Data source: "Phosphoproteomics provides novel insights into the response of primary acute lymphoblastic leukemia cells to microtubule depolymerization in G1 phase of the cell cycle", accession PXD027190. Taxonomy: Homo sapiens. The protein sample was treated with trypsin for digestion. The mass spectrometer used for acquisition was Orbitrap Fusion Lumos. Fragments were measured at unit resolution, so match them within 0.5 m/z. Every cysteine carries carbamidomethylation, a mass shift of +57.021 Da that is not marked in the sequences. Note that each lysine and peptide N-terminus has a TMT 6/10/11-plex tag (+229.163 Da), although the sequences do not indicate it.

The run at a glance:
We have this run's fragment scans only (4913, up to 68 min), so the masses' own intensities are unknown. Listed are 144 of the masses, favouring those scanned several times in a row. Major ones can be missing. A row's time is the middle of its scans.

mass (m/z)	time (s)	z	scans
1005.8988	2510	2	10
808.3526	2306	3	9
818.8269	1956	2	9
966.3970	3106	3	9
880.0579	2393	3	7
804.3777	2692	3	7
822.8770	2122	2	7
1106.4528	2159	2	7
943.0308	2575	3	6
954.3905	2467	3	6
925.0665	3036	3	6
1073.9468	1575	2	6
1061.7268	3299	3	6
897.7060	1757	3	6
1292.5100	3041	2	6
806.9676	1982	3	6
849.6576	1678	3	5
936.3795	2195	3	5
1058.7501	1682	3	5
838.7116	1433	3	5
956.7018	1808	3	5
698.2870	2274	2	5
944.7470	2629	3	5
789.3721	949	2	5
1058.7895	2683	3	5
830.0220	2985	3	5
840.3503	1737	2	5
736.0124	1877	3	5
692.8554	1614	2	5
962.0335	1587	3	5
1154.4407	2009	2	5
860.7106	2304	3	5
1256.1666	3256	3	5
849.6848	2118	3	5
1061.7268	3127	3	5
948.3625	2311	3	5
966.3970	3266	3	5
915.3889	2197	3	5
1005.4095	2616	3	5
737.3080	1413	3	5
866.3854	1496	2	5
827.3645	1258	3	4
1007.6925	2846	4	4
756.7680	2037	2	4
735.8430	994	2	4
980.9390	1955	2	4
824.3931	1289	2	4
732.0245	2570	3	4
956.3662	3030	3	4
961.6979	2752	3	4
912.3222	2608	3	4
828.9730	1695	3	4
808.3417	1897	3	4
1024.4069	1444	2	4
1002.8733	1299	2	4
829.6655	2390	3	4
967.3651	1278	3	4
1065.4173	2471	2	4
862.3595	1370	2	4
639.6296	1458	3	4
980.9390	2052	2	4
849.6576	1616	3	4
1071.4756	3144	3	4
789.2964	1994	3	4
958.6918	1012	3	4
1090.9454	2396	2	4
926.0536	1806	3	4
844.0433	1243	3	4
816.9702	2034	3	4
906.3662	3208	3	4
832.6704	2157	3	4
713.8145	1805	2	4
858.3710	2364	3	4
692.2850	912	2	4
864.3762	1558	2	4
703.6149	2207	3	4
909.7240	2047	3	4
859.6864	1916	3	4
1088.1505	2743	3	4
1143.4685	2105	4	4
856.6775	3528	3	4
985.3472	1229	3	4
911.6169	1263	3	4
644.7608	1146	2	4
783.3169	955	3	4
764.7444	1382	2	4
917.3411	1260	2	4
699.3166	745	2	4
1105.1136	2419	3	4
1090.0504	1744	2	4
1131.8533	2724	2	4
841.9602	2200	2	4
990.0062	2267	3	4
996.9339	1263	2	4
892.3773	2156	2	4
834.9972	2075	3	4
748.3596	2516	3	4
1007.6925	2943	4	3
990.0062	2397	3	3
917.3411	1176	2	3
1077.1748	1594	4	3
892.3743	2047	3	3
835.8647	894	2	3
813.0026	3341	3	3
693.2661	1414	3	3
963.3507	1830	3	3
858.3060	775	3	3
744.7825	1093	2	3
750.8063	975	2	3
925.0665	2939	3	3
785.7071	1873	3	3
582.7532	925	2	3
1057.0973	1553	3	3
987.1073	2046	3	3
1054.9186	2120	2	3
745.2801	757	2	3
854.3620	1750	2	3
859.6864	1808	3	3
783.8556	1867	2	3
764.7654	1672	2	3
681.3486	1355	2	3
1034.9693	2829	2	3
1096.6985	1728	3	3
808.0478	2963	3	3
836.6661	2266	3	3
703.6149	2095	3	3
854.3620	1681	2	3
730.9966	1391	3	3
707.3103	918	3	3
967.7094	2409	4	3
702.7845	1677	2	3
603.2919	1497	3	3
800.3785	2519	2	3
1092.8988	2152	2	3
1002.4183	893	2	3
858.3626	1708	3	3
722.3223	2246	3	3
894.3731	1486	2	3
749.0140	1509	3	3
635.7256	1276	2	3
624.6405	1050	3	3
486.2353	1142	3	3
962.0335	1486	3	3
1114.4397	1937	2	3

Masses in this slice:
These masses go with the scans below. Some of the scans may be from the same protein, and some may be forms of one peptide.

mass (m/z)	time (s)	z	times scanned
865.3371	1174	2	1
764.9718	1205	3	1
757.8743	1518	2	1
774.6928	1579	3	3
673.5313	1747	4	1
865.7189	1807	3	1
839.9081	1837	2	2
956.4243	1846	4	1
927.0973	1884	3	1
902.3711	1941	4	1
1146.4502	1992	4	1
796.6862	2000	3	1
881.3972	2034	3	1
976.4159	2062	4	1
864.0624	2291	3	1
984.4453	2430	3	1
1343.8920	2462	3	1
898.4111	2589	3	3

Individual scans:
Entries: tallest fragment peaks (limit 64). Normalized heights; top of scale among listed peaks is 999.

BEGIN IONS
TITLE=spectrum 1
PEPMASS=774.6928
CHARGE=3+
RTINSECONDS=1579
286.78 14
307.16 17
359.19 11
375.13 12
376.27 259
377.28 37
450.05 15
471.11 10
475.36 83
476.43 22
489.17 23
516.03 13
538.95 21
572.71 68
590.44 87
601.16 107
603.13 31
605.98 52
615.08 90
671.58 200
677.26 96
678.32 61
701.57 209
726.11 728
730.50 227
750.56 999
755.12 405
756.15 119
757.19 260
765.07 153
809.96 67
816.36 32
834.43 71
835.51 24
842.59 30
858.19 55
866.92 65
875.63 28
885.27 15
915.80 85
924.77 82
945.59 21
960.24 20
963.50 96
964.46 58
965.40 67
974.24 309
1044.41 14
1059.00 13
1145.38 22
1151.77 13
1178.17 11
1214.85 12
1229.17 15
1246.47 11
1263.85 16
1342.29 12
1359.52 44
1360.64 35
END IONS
Fragment assignments: 359.19: b1, 376.27: y1, 377.28: y1 13C, 475.36: y2, 476.43: y2 13C, 538.95: y7²⁺, 590.44: y3, 671.58: b10-H2O²⁺, 816.36: y5-H2O, 834.43: y5, 835.51: y5 13C, 866.92: b13²⁺, 875.63: b14-H3PO4²⁺, 915.80: b14-H2O²⁺ or b14-NH3²⁺, 924.77: b14²⁺ or b15-H3PO4²⁺, 945.59: y6-H2O, 963.50: y6, 964.46: y6 13C, 974.24: b15²⁺, 1044.41: b7, 1145.38: b8, 1246.47: b9, 1359.52: b10, 1360.64: b10 13C
Best match: ES[+79.9663]TESSNTTIEDEDVK
Estimated probability: 50%
Not ruled out: ESTES[+79.9663]SNTTIEDEDVK [20%]; EST[+79.9663]ESSNTTIEDEDVK [10%]; ESTESS[+79.9663]NTTIEDEDVK [10%]
From: Calcium/calmodulin-dependent protein kinase type II subunit delta (CAMK2D, Q13557)

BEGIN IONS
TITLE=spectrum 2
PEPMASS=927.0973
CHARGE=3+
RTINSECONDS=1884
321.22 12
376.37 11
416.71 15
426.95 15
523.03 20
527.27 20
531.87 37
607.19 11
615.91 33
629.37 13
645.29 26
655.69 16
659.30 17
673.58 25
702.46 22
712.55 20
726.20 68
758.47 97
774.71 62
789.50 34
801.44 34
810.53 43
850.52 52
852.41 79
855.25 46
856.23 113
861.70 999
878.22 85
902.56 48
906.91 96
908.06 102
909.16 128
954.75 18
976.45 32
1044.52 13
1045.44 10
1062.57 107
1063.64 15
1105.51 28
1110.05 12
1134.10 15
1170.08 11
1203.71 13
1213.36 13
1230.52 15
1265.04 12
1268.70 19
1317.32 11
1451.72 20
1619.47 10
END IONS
Fragment assignments: 527.27: y4, 531.87: y9²⁺, 615.91: y11²⁺, 726.20: b11-H3PO4²⁺, 774.71: b12-H3PO4²⁺, 810.53: b13-H3PO4²⁺, 850.52: b13-H2O²⁺, 852.41: y7, 902.56: y15²⁺, 908.06: b14²⁺, 976.45: b7, 1062.57: y9, 1063.64: y9 13C, 1105.51: b8, 1451.72: b11-H3PO4
Best match: STLQDSDEYS[+79.9663]NPAPLPLDQHSR
Estimated probability: 99%
Not ruled out: none
From: Leupaxin (LPXN, O60711)

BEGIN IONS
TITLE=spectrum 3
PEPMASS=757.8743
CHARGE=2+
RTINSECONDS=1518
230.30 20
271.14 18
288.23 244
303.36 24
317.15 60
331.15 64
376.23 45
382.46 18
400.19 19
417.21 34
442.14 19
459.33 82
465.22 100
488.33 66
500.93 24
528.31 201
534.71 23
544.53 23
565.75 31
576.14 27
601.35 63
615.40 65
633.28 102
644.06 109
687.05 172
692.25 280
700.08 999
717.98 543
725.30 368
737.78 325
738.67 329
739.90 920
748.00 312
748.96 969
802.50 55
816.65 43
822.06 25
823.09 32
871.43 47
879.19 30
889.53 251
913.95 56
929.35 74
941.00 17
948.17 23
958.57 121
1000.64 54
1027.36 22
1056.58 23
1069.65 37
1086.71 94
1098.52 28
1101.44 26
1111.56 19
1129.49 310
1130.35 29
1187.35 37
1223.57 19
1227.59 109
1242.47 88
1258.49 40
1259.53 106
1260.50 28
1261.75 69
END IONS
Fragment assignments: 288.23: y2, 303.36: a1, 331.15: b1, 417.21: y3, 459.33: b2, 488.33: y4, 528.31: b3-H3PO4, 601.35: y5, 615.40: b4-H3PO4, 748.96: prec-H2O²⁺, 802.50: y7, 816.65: b6-H3PO4, 871.43: y8-H2O, 889.53: y8, 929.35: b7-H3PO4, 958.57: y9-H3PO4, 1000.64: b8-H3PO4, 1027.36: b7, 1056.58: y9, 1086.71: y10-H3PO4, 1098.52: b8, 1129.49: b9-H3PO4, 1130.35: b9-H3PO4 13C, 1227.59: b9, 1242.47: b10-H3PO4
Best match: TQS[+79.9663]SSNLAELR
Estimated probability: 70%
Not ruled out: TQSS[+79.9663]SNLAELR [20%]; TQSSS[+79.9663]NLAELR [10%]
From: Phosphatidylinositol 3-kinase regulatory subunit alpha (PIK3R1, P27986)

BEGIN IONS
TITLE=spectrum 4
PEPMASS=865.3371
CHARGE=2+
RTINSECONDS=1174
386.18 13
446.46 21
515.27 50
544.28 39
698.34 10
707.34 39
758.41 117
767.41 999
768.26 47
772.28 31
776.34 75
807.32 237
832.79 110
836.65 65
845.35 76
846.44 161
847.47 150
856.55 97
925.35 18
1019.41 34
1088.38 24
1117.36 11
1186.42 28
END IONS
Fragment assignments: 386.18: y4, 515.27: b3-H3PO4, 544.28: y6, 707.34: y7, 856.55: prec-H2O²⁺, 925.35: b7-H3PO4, 1019.41: y11-H3PO4, 1088.38: b8-H3PO4
Best match: SES[+79.9663]GGS[+79.9663]EYGTGPGR
Estimated probability: 70%
Not ruled out: S[+79.9663]ESGGS[+79.9663]EYGTGPGR [15%]
From: Chromodomain-helicase-DNA-binding protein 3 (CHD3, Q12873)

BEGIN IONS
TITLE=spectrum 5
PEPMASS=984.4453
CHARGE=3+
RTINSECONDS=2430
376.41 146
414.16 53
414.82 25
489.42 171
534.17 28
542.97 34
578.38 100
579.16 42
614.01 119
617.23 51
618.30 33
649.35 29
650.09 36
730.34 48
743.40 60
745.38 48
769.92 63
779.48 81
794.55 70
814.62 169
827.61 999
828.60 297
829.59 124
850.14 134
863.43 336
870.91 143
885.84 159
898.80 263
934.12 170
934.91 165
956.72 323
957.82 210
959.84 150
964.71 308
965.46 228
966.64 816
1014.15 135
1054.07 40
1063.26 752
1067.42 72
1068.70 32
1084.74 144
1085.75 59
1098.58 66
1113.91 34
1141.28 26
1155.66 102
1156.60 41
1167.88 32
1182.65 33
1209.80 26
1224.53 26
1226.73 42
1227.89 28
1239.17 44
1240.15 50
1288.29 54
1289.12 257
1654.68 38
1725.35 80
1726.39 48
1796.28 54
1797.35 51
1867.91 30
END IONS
Fragment assignments: 376.41: y1, 489.42: y2, 542.97: y7²⁺, 578.38: y8²⁺, 614.01: y9²⁺, 743.40: b11-H3PO4²⁺, 827.61: y5, 828.60: y5 13C, 850.14: b14-H3PO4²⁺, 863.43: b13²⁺, 885.84: b15-H3PO4²⁺, 898.80: b14²⁺, 956.72: y6, 957.82: y6 13C, 1014.15: b17-H3PO4²⁺, 1054.07: b17-H2O²⁺, 1063.26: b17²⁺, 1084.74: y7, 1085.75: y7 13C, 1155.66: y8, 1156.60: y8 13C, 1209.80: y9-NH3, 1226.73: y9, 1227.89: y9 13C, 1654.68: b12
Best match: SDVEES[+79.9663]DSS[+79.9663]EEAAAAQEPLQLK
Estimated probability: 25%
Not ruled out: SDVEES[+79.9663]DS[+79.9663]SEEAAAAQEPLQLK [20%]; S[+79.9663]DVEESDSS[+79.9663]EEAAAAQEPLQLK [15%]; SDVEESDS[+79.9663]S[+79.9663]EEAAAAQEPLQLK [15%]
From: Ceramide synthase 4 (CERS4, Q9HA82), if the peptide is right

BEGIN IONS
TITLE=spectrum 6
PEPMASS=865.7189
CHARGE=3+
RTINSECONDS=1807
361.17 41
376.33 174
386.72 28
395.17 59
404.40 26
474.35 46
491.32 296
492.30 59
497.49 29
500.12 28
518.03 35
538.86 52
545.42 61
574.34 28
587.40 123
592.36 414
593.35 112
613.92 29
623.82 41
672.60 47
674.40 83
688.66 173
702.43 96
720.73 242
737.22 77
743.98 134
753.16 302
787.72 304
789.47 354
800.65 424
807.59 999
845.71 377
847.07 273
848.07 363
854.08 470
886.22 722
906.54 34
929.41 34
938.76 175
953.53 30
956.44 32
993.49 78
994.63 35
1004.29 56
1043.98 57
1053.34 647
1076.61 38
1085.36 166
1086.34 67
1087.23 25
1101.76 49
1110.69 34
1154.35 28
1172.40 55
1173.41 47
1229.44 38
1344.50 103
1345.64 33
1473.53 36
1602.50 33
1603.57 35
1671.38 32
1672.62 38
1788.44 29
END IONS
Fragment assignments: 361.17: b1, 376.33: y1, 404.40: y5²⁺, 474.35: b2, 491.32: y2, 492.30: y2 13C, 497.49: y7²⁺, 545.42: b3, 574.34: y3-H2O, 592.36: y3, 593.35: y3 13C, 623.82: b10-H3PO4²⁺, 674.40: b4, 688.66: b11-H3PO4²⁺, 702.43: y4-H2O, 737.22: b11²⁺, 753.16: b12-H3PO4²⁺, 789.47: y5-H2O, 807.59: y5, 845.71: b13²⁺ or b14-H3PO4²⁺, 886.22: b14-H2O²⁺, 906.54: y6, 929.41: b15-H2O²⁺, 938.76: b15²⁺, 953.53: b16-H3PO4²⁺, 956.44: b6, 1043.98: b17-H2O²⁺, 1053.34: b17²⁺, 1085.36: b7, 1086.34: b7 13C, 1110.69: b18²⁺, 1172.40: b8, 1173.41: b8 13C, 1229.44: b9, 1344.50: b10, 1345.64: b10 13C, 1473.53: b11, 1602.50: b12, 1603.57: b12 13C
Best match: MLAES[+79.9663]DESGDEESVSQTDK
Estimated probability: 98%
Not ruled out: none
From: Oxysterol-binding protein 1 (OSBP, P22059)

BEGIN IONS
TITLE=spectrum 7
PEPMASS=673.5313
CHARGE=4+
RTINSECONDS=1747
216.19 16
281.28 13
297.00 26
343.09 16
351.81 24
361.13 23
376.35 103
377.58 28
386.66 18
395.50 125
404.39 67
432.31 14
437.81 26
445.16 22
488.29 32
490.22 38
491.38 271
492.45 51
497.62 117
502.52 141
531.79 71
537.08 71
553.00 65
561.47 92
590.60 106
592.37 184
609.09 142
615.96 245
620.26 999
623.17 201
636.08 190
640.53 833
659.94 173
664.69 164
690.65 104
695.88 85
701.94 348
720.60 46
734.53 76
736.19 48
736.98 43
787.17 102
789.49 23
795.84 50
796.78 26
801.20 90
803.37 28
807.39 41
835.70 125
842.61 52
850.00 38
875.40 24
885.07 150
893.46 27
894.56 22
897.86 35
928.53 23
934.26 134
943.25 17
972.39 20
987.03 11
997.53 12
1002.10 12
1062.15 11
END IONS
Fragment assignments: 376.35: y1, 404.39: y5²⁺, 490.22: b2, 491.38: y2, 492.45: y2 13C, 497.62: y7²⁺, 502.52: b7-H3PO4²⁺, 561.47: b3, 592.37: y3, 720.60: y4, 789.49: y5-H2O, 795.84: y12²⁺, 801.20: b12-H3PO4²⁺, 807.39: y5, 850.00: b12²⁺, 893.46: b13²⁺
Best match: M[+15.9949]LAES[+79.9663]DES[+79.9663]GDEESVSQTDK
Estimated probability: 45%
Not ruled out: M[+15.9949]LAES[+79.9663]DESGDEES[+79.9663]VSQTDK [45%]
From: Oxysterol-binding protein 1 (OSBP, P22059)

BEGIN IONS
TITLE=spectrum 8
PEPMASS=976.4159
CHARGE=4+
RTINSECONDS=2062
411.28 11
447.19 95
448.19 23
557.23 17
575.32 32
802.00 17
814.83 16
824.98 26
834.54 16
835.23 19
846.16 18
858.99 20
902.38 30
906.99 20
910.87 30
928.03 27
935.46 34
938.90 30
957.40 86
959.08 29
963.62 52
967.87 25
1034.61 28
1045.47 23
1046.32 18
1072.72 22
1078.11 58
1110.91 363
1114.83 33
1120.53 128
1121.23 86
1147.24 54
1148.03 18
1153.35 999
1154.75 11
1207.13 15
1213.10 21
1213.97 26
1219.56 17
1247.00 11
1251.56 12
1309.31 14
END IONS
Fragment assignments: 447.19: y4, 448.19: y4 13C, 575.32: y5, 957.40: y14-H2O²⁺, 963.62: b21-H3PO4³⁺, 1034.61: b22³⁺, 1045.47: b7, 1046.32: b7 13C
Best match: FS[+79.9663]GEEGEIEDDES[+79.9663]GTENREEKDNIQPTTE
Estimated probability: 65%
Not ruled out: FS[+79.9663]GEEGEIEDDESGT[+79.9663]ENREEKDNIQPTTE [15%]; FSGEEGEIEDDES[+79.9663]GT[+79.9663]ENREEKDNIQPTTE [5%]
From: Thyroid hormone receptor-associated protein 3 (THRAP3, Q9Y2W1)

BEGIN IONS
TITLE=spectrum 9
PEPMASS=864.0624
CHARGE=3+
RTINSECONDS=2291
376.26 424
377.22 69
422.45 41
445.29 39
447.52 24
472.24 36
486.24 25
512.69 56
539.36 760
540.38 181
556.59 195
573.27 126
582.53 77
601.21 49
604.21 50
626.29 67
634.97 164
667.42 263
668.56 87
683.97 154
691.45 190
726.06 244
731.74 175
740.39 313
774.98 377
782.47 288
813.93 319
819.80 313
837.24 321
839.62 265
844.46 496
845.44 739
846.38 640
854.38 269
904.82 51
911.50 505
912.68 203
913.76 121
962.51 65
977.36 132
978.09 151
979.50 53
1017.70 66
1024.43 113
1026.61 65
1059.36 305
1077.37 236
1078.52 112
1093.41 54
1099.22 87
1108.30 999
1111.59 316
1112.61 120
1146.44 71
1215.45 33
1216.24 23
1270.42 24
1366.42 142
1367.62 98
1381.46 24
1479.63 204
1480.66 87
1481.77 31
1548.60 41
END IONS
Fragment assignments: 376.26: y1, 377.22: y1 13C, 539.36: y2, 540.38: y2 13C, 556.59: y7²⁺, 626.29: b10²⁺, 634.97: b11-H3PO4²⁺, 667.42: y3, 668.56: y3 13C, 683.97: b11²⁺, 691.45: b12-H3PO4²⁺, 740.39: b12²⁺, 774.98: b13-H2O²⁺, 782.47: b5, 904.82: y14²⁺, 911.50: y5, 912.68: y5 13C, 962.51: b16²⁺, 977.36: b17-H3PO4²⁺, 979.50: b8-H3PO4, 1024.43: y6, 1026.61: b17²⁺, 1059.36: b8-H2O or b18-H3PO4²⁺, 1077.37: b8, 1078.52: b8 13C, 1099.22: b18-H2O²⁺, 1108.30: b18²⁺, 1111.59: y7, 1112.61: y7 13C, 1146.44: b9-H2O, 1366.42: b11, 1367.62: b11 13C, 1479.63: b12, 1480.66: b12 13C, 1548.60: b13-H2O
Best match: TGS[+79.9663]NIS[+79.9663]GASSDISLDEQYK
Estimated probability: 75%
Not ruled out: T[+79.9663]GSNIS[+79.9663]GASSDISLDEQYK [15%]
From: Oxysterol-binding protein 1 (OSBP, P22059)

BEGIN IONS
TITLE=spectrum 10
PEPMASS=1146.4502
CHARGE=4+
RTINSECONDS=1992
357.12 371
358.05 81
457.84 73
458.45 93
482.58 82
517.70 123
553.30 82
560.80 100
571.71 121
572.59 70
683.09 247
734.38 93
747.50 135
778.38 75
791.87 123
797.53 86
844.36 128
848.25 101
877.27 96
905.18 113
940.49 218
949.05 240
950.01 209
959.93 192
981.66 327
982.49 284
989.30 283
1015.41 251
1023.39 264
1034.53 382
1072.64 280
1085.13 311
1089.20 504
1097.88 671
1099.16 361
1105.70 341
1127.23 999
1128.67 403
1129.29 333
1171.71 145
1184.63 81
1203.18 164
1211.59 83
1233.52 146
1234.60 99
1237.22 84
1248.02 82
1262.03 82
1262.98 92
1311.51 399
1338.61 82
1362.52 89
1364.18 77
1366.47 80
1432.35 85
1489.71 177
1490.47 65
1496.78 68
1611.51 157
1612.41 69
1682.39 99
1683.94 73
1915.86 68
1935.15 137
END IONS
Fragment assignments: 458.45: y4, 553.30: b3-H2O or b8²⁺, 560.80: y9²⁺, 683.09: y11²⁺, 734.38: b4, 747.50: y12²⁺, 848.25: b5, 959.93: y15²⁺, 1034.53: b7, 1072.64: y18-H3PO4²⁺, 1085.13: y27-H3PO4³⁺, 1105.70: b8, 1171.71: b18²⁺, 1203.18: y19²⁺, 1233.52: b9, 1234.60: b9 13C, 1262.03: y21-H3PO4²⁺, 1362.52: b10, 1432.35: y23²⁺ or b23-H3PO4²⁺, 1489.71: y24²⁺, 1496.78: b24-H3PO4²⁺, 1611.51: y26²⁺
Best match: QVNYNDAAQEDQDNQSEYS[+79.9663]VGS[+79.9663]EEEDEDFDERPEGR
Estimated probability: 55%
Not ruled out: QVNYNDAAQEDQDNQS[+79.9663]EYSVGS[+79.9663]EEEDEDFDERPEGR [20%]; QVNYNDAAQEDQDNQSEY[+79.9663]SVGS[+79.9663]EEEDEDFDERPEGR [10%]; QVNYNDAAQEDQDNQS[+79.9663]EYS[+79.9663]VGSEEEDEDFDERPEGR [5%]
From: Chromodomain-helicase-DNA-binding protein 3 (CHD3, Q12873)

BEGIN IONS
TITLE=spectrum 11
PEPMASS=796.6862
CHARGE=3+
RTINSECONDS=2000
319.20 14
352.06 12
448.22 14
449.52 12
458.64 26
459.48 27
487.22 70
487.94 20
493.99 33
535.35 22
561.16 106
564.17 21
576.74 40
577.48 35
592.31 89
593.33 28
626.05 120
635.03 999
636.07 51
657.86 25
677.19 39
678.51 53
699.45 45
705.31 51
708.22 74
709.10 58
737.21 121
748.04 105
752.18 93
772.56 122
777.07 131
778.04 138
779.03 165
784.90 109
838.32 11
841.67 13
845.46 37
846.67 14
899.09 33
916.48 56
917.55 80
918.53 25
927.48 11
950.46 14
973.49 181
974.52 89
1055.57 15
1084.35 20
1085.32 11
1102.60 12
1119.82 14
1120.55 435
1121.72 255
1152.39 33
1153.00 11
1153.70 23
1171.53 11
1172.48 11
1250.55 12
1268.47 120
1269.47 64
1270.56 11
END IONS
Fragment assignments: 319.20: y3, 459.48: y9²⁺, 493.99: y10-H3PO4²⁺, 535.35: y5, 592.31: y6, 593.33: y6 13C, 635.03: y12²⁺, 705.31: y7, 708.22: y13²⁺, 737.21: y14²⁺, 772.56: y15²⁺, 784.90: b12²⁺, 845.46: b5, 899.09: b14²⁺, 916.48: b6, 917.55: y9, 973.49: b7, 974.52: b7 13C, 1120.55: b8, 1121.72: b8 13C, 1171.53: y11, 1268.47: y12, 1269.47: y12 13C
Best match: VEEEEAGFPSS[+79.9663]PDLGSEGSR
Estimated probability: 95%
Not ruled out: VEEEEAGFPS[+79.9663]SPDLGSEGSR [5%]
From: Zinc finger protein with KRAB and SCAN domains 3 (ZKSCAN3, Q9BRR0)

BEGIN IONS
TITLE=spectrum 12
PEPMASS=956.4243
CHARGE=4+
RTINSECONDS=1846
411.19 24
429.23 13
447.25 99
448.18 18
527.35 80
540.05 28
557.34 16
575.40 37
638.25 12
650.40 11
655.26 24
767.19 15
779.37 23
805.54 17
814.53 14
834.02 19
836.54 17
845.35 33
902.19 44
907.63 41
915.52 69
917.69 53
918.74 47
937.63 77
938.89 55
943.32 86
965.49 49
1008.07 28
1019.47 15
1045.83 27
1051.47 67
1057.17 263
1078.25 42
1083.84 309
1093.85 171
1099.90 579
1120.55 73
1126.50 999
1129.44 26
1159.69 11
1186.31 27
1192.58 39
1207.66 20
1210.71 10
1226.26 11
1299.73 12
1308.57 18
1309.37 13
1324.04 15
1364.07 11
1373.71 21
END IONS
Fragment assignments: 447.25: y4, 448.18: y4 13C, 575.40: y5, 779.37: b5, 902.19: y13²⁺, 965.49: b7, 1083.84: b24³⁺, 1093.85: b25-H3PO4³⁺, 1126.50: b25³⁺, 1129.44: y17²⁺, 1207.66: b9
Best match: FSGEEGEIEDDES[+79.9663]GTENREEKDNIQPTTE
Estimated probability: 45%
Not ruled out: FSGEEGEIEDDESGT[+79.9663]ENREEKDNIQPTTE [25%]; FSGEEGEIEDDESGTENREEKDNIQPTT[+79.9663]E [15%]; FSGEEGEIEDDESGTENREEKDNIQPT[+79.9663]TE [15%]
From: Thyroid hormone receptor-associated protein 3 (THRAP3, Q9Y2W1)

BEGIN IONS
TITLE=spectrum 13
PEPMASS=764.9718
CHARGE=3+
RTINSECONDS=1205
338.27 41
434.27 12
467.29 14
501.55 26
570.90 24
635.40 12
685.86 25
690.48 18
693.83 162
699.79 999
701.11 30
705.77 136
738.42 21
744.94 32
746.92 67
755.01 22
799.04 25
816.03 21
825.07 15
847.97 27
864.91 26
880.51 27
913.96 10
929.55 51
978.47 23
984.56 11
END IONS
Fragment assignments: 338.27: y2, 467.29: y3, 501.55: b2, 570.90: y9-H3PO4²⁺, 699.79: y11-H3PO4²⁺, 738.42: y5, 864.91: b12-H3PO4²⁺, 929.55: b13-H3PO4²⁺, 978.47: b13²⁺
Best match: RDS[+79.9663]EEEFGS[+79.9663]ERDEYR
Estimated probability: 99%
Not ruled out: none
From: Chromodomain-helicase-DNA-binding protein 3 (CHD3, Q12873)

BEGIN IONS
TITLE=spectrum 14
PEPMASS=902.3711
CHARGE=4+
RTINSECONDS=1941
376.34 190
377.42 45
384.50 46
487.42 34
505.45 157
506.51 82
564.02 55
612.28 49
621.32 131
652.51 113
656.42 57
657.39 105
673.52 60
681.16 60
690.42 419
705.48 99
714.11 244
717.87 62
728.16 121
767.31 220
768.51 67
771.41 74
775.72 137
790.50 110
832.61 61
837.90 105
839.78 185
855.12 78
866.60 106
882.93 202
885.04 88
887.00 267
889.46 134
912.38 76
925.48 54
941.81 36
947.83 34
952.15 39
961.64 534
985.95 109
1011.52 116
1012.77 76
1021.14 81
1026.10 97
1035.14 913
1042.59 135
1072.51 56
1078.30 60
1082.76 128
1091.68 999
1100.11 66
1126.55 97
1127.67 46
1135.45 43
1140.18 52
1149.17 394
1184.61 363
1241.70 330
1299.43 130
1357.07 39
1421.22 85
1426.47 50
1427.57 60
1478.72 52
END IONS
Fragment assignments: 376.34: y1, 377.42: y1 13C, 384.50: y4²⁺, 487.42: y2-H2O, 505.45: y2, 564.02: y7²⁺, 652.51: y3, 673.52: b4, 714.11: y10²⁺, 767.31: y4, 771.41: b5-NH3, 790.50: b12-H3PO4²⁺, 839.78: b12²⁺, 855.12: b13-H3PO4²⁺, 912.38: b14-H3PO4²⁺, 925.48: b6, 1011.52: y6, 1021.14: y15-H2O²⁺, 1126.55: y7, 1127.67: y7 13C, 1135.45: b18-H3PO4²⁺, 1426.47: y10
Best match: SQLDDHPES[+79.9663]DDEENFIDANDDEDM[+15.9949]EK
Estimated probability: 98%
Not ruled out: none
From: CCAAT/enhancer-binding protein zeta (CEBPZ, Q03701)

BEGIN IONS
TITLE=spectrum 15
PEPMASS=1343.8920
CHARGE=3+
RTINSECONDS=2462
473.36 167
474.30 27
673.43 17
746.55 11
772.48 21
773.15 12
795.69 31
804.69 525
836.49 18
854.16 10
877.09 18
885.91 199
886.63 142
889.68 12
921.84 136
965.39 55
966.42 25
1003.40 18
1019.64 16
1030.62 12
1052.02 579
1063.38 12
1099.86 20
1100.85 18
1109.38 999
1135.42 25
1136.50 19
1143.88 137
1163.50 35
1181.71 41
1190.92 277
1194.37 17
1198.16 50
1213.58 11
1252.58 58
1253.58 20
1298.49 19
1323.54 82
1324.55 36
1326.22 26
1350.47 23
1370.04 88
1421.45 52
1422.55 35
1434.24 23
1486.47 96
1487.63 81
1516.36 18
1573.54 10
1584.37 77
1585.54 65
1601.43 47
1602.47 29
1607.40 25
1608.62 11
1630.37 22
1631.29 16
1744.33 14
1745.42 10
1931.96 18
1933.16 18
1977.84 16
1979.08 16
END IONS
Fragment assignments: nothing assigned
Best match: unknown

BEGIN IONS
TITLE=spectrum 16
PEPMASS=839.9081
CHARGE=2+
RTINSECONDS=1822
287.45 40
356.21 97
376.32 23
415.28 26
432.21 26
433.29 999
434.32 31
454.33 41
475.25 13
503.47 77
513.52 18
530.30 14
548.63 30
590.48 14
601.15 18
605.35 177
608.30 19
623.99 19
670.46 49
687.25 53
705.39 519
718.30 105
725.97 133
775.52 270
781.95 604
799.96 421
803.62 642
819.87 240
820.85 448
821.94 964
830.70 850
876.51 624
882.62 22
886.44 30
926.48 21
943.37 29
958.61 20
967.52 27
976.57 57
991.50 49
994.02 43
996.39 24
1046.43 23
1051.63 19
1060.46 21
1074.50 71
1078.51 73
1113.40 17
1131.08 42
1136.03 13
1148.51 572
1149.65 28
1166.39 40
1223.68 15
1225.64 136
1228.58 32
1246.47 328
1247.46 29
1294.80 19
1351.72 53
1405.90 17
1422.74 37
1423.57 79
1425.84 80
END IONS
Fragment assignments: 356.21: b2-H3PO4, 376.32: y1, 415.28: y2-H2O, 433.29: y2, 434.32: y2 13C, 454.33: b2, 503.47: b3-H3PO4, 530.30: y3-H2O, 605.35: y4, 705.39: b5-H3PO4, 718.30: y5, 775.52: y6, 830.70: prec-H2O²⁺, 876.51: y7, 886.44: b6-H2O, 943.37: b7-H2O, 976.57: b8-H3PO4, 991.50: y8, 1046.43: a8, 1060.46: y9-H2O, 1074.50: b8, 1078.51: y9, 1148.51: b10-H3PO4, 1149.65: b10-H3PO4 13C, 1225.64: y10, 1228.58: b10-H2O, 1246.47: b10, 1247.46: b10 13C, 1294.80: y11-H3PO4
Best match: GS[+79.9663]FSDTGLGDGK
Estimated probability: 99%
Not ruled out: none
From: Thyroid hormone receptor-associated protein 3 (THRAP3, Q9Y2W1)

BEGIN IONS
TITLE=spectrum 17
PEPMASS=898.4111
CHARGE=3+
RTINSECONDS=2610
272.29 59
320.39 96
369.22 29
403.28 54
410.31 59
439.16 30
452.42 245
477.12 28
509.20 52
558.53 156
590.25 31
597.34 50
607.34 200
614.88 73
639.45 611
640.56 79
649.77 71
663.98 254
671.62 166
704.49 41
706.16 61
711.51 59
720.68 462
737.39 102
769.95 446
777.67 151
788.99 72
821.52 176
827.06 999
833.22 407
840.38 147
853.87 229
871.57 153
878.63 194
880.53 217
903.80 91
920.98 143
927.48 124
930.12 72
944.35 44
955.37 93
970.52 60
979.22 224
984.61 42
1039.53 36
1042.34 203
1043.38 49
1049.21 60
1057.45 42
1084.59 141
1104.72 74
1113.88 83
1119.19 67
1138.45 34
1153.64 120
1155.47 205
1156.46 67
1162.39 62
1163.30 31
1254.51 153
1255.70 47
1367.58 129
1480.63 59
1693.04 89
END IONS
Fragment assignments: nothing assigned
Best match: unknown

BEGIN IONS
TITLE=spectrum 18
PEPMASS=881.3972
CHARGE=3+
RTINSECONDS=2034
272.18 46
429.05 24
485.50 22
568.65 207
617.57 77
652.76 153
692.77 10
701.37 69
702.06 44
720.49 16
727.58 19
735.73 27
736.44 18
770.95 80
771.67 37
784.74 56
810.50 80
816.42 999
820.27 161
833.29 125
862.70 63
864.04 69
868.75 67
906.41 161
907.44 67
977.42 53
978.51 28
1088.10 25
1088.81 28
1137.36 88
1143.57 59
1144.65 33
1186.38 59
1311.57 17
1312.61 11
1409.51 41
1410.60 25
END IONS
Fragment assignments: 272.18: y2, 429.05: y7²⁺, 485.50: y8²⁺, 568.65: y10-H3PO4²⁺ or y9²⁺, 617.57: y10²⁺, 652.76: y11²⁺ or y12-H3PO4²⁺, 701.37: y12²⁺, 735.73: y13-H3PO4²⁺, 820.27: y15-H3PO4²⁺, 833.29: y14²⁺, 868.75: y15²⁺, 906.41: b6, 907.44: b6 13C, 1137.36: b19-H3PO4²⁺, 1143.57: b9-H3PO4, 1144.65: b9-H3PO4 13C, 1186.38: b19²⁺, 1311.57: b11-H3PO4, 1312.61: b11-H3PO4 13C, 1409.51: b11, 1410.60: b11 13C
Best match: METEADAPS[+79.9663]PAPS[+79.9663]LGERLEPR
Estimated probability: 99%
Not ruled out: none
From: Chromodomain-helicase-DNA-binding protein 3 (CHD3, Q12873)

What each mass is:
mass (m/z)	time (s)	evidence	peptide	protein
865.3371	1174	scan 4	SES[+79.9663]GGS[+79.9663]EYGTGPGR (site uncertain)	CHD3
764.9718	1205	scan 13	RDS[+79.9663]EEEFGS[+79.9663]ERDEYR	CHD3
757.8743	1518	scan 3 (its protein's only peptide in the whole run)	TQS[+79.9663]SSNLAELR (site uncertain)	PIK3R1 (rests on one peptide)
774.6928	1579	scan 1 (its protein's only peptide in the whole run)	ES[+79.9663]TESSNTTIEDEDVK (site uncertain)	CAMK2D (rests on one peptide)
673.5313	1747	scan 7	M[+15.9949]LAES[+79.9663]DES[+79.9663]GDEESVSQTDK (site uncertain)	OSBP
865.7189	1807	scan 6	MLAES[+79.9663]DESGDEESVSQTDK	OSBP
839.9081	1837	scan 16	GS[+79.9663]FSDTGLGDGK	THRAP3
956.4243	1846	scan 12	FSGEEGEIEDDES[+79.9663]GTENREEKDNIQPTTE (site uncertain)	THRAP3
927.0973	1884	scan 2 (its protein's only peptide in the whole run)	STLQDSDEYS[+79.9663]NPAPLPLDQHSR	LPXN (rests on one peptide)
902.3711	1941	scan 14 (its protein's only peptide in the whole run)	SQLDDHPES[+79.9663]DDEENFIDANDDEDM[+15.9949]EK	CEBPZ (rests on one peptide)
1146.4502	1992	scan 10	QVNYNDAAQEDQDNQSEYS[+79.9663]VGS[+79.9663]EEEDEDFDERPEGR (site uncertain)	CHD3
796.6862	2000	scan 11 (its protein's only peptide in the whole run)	VEEEEAGFPSS[+79.9663]PDLGSEGSR (site uncertain)	ZKSCAN3 (rests on one peptide)
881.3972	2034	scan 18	METEADAPS[+79.9663]PAPS[+79.9663]LGERLEPR	CHD3
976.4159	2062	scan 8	FS[+79.9663]GEEGEIEDDES[+79.9663]GTENREEKDNIQPTTE (site uncertain)	THRAP3
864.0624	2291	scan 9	TGS[+79.9663]NIS[+79.9663]GASSDISLDEQYK (site uncertain)	OSBP
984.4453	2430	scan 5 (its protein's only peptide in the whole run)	SDVEES[+79.9663]DSS[+79.9663]EEAAAAQEPLQLK (only a guess)	CERS4, if the peptide is right (rests on one peptide)
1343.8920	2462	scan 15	unlabelled	-
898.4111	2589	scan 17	unlabelled	-

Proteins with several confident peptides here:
- Scans 4, 10, 13 and 18: 4 peptides of Chromodomain-helicase-DNA-binding protein 3 (CHD3, Q12873). These scans cover residues 71-85, 88-101, 1346-1381 and 1593-1613 of its 2000 residues.
- Scans 6, 7 and 9: 2 peptides of Oxysterol-binding protein 1 (OSBP, P22059). These scans cover residues 186-204 and 377-395 of its 807 residues.
- Scans 8, 12 and 16: 2 peptides of Thyroid hormone receptor-associated protein 3 (THRAP3, Q9Y2W1). These scans cover residues 376-387 and 927-955 of its 955 residues.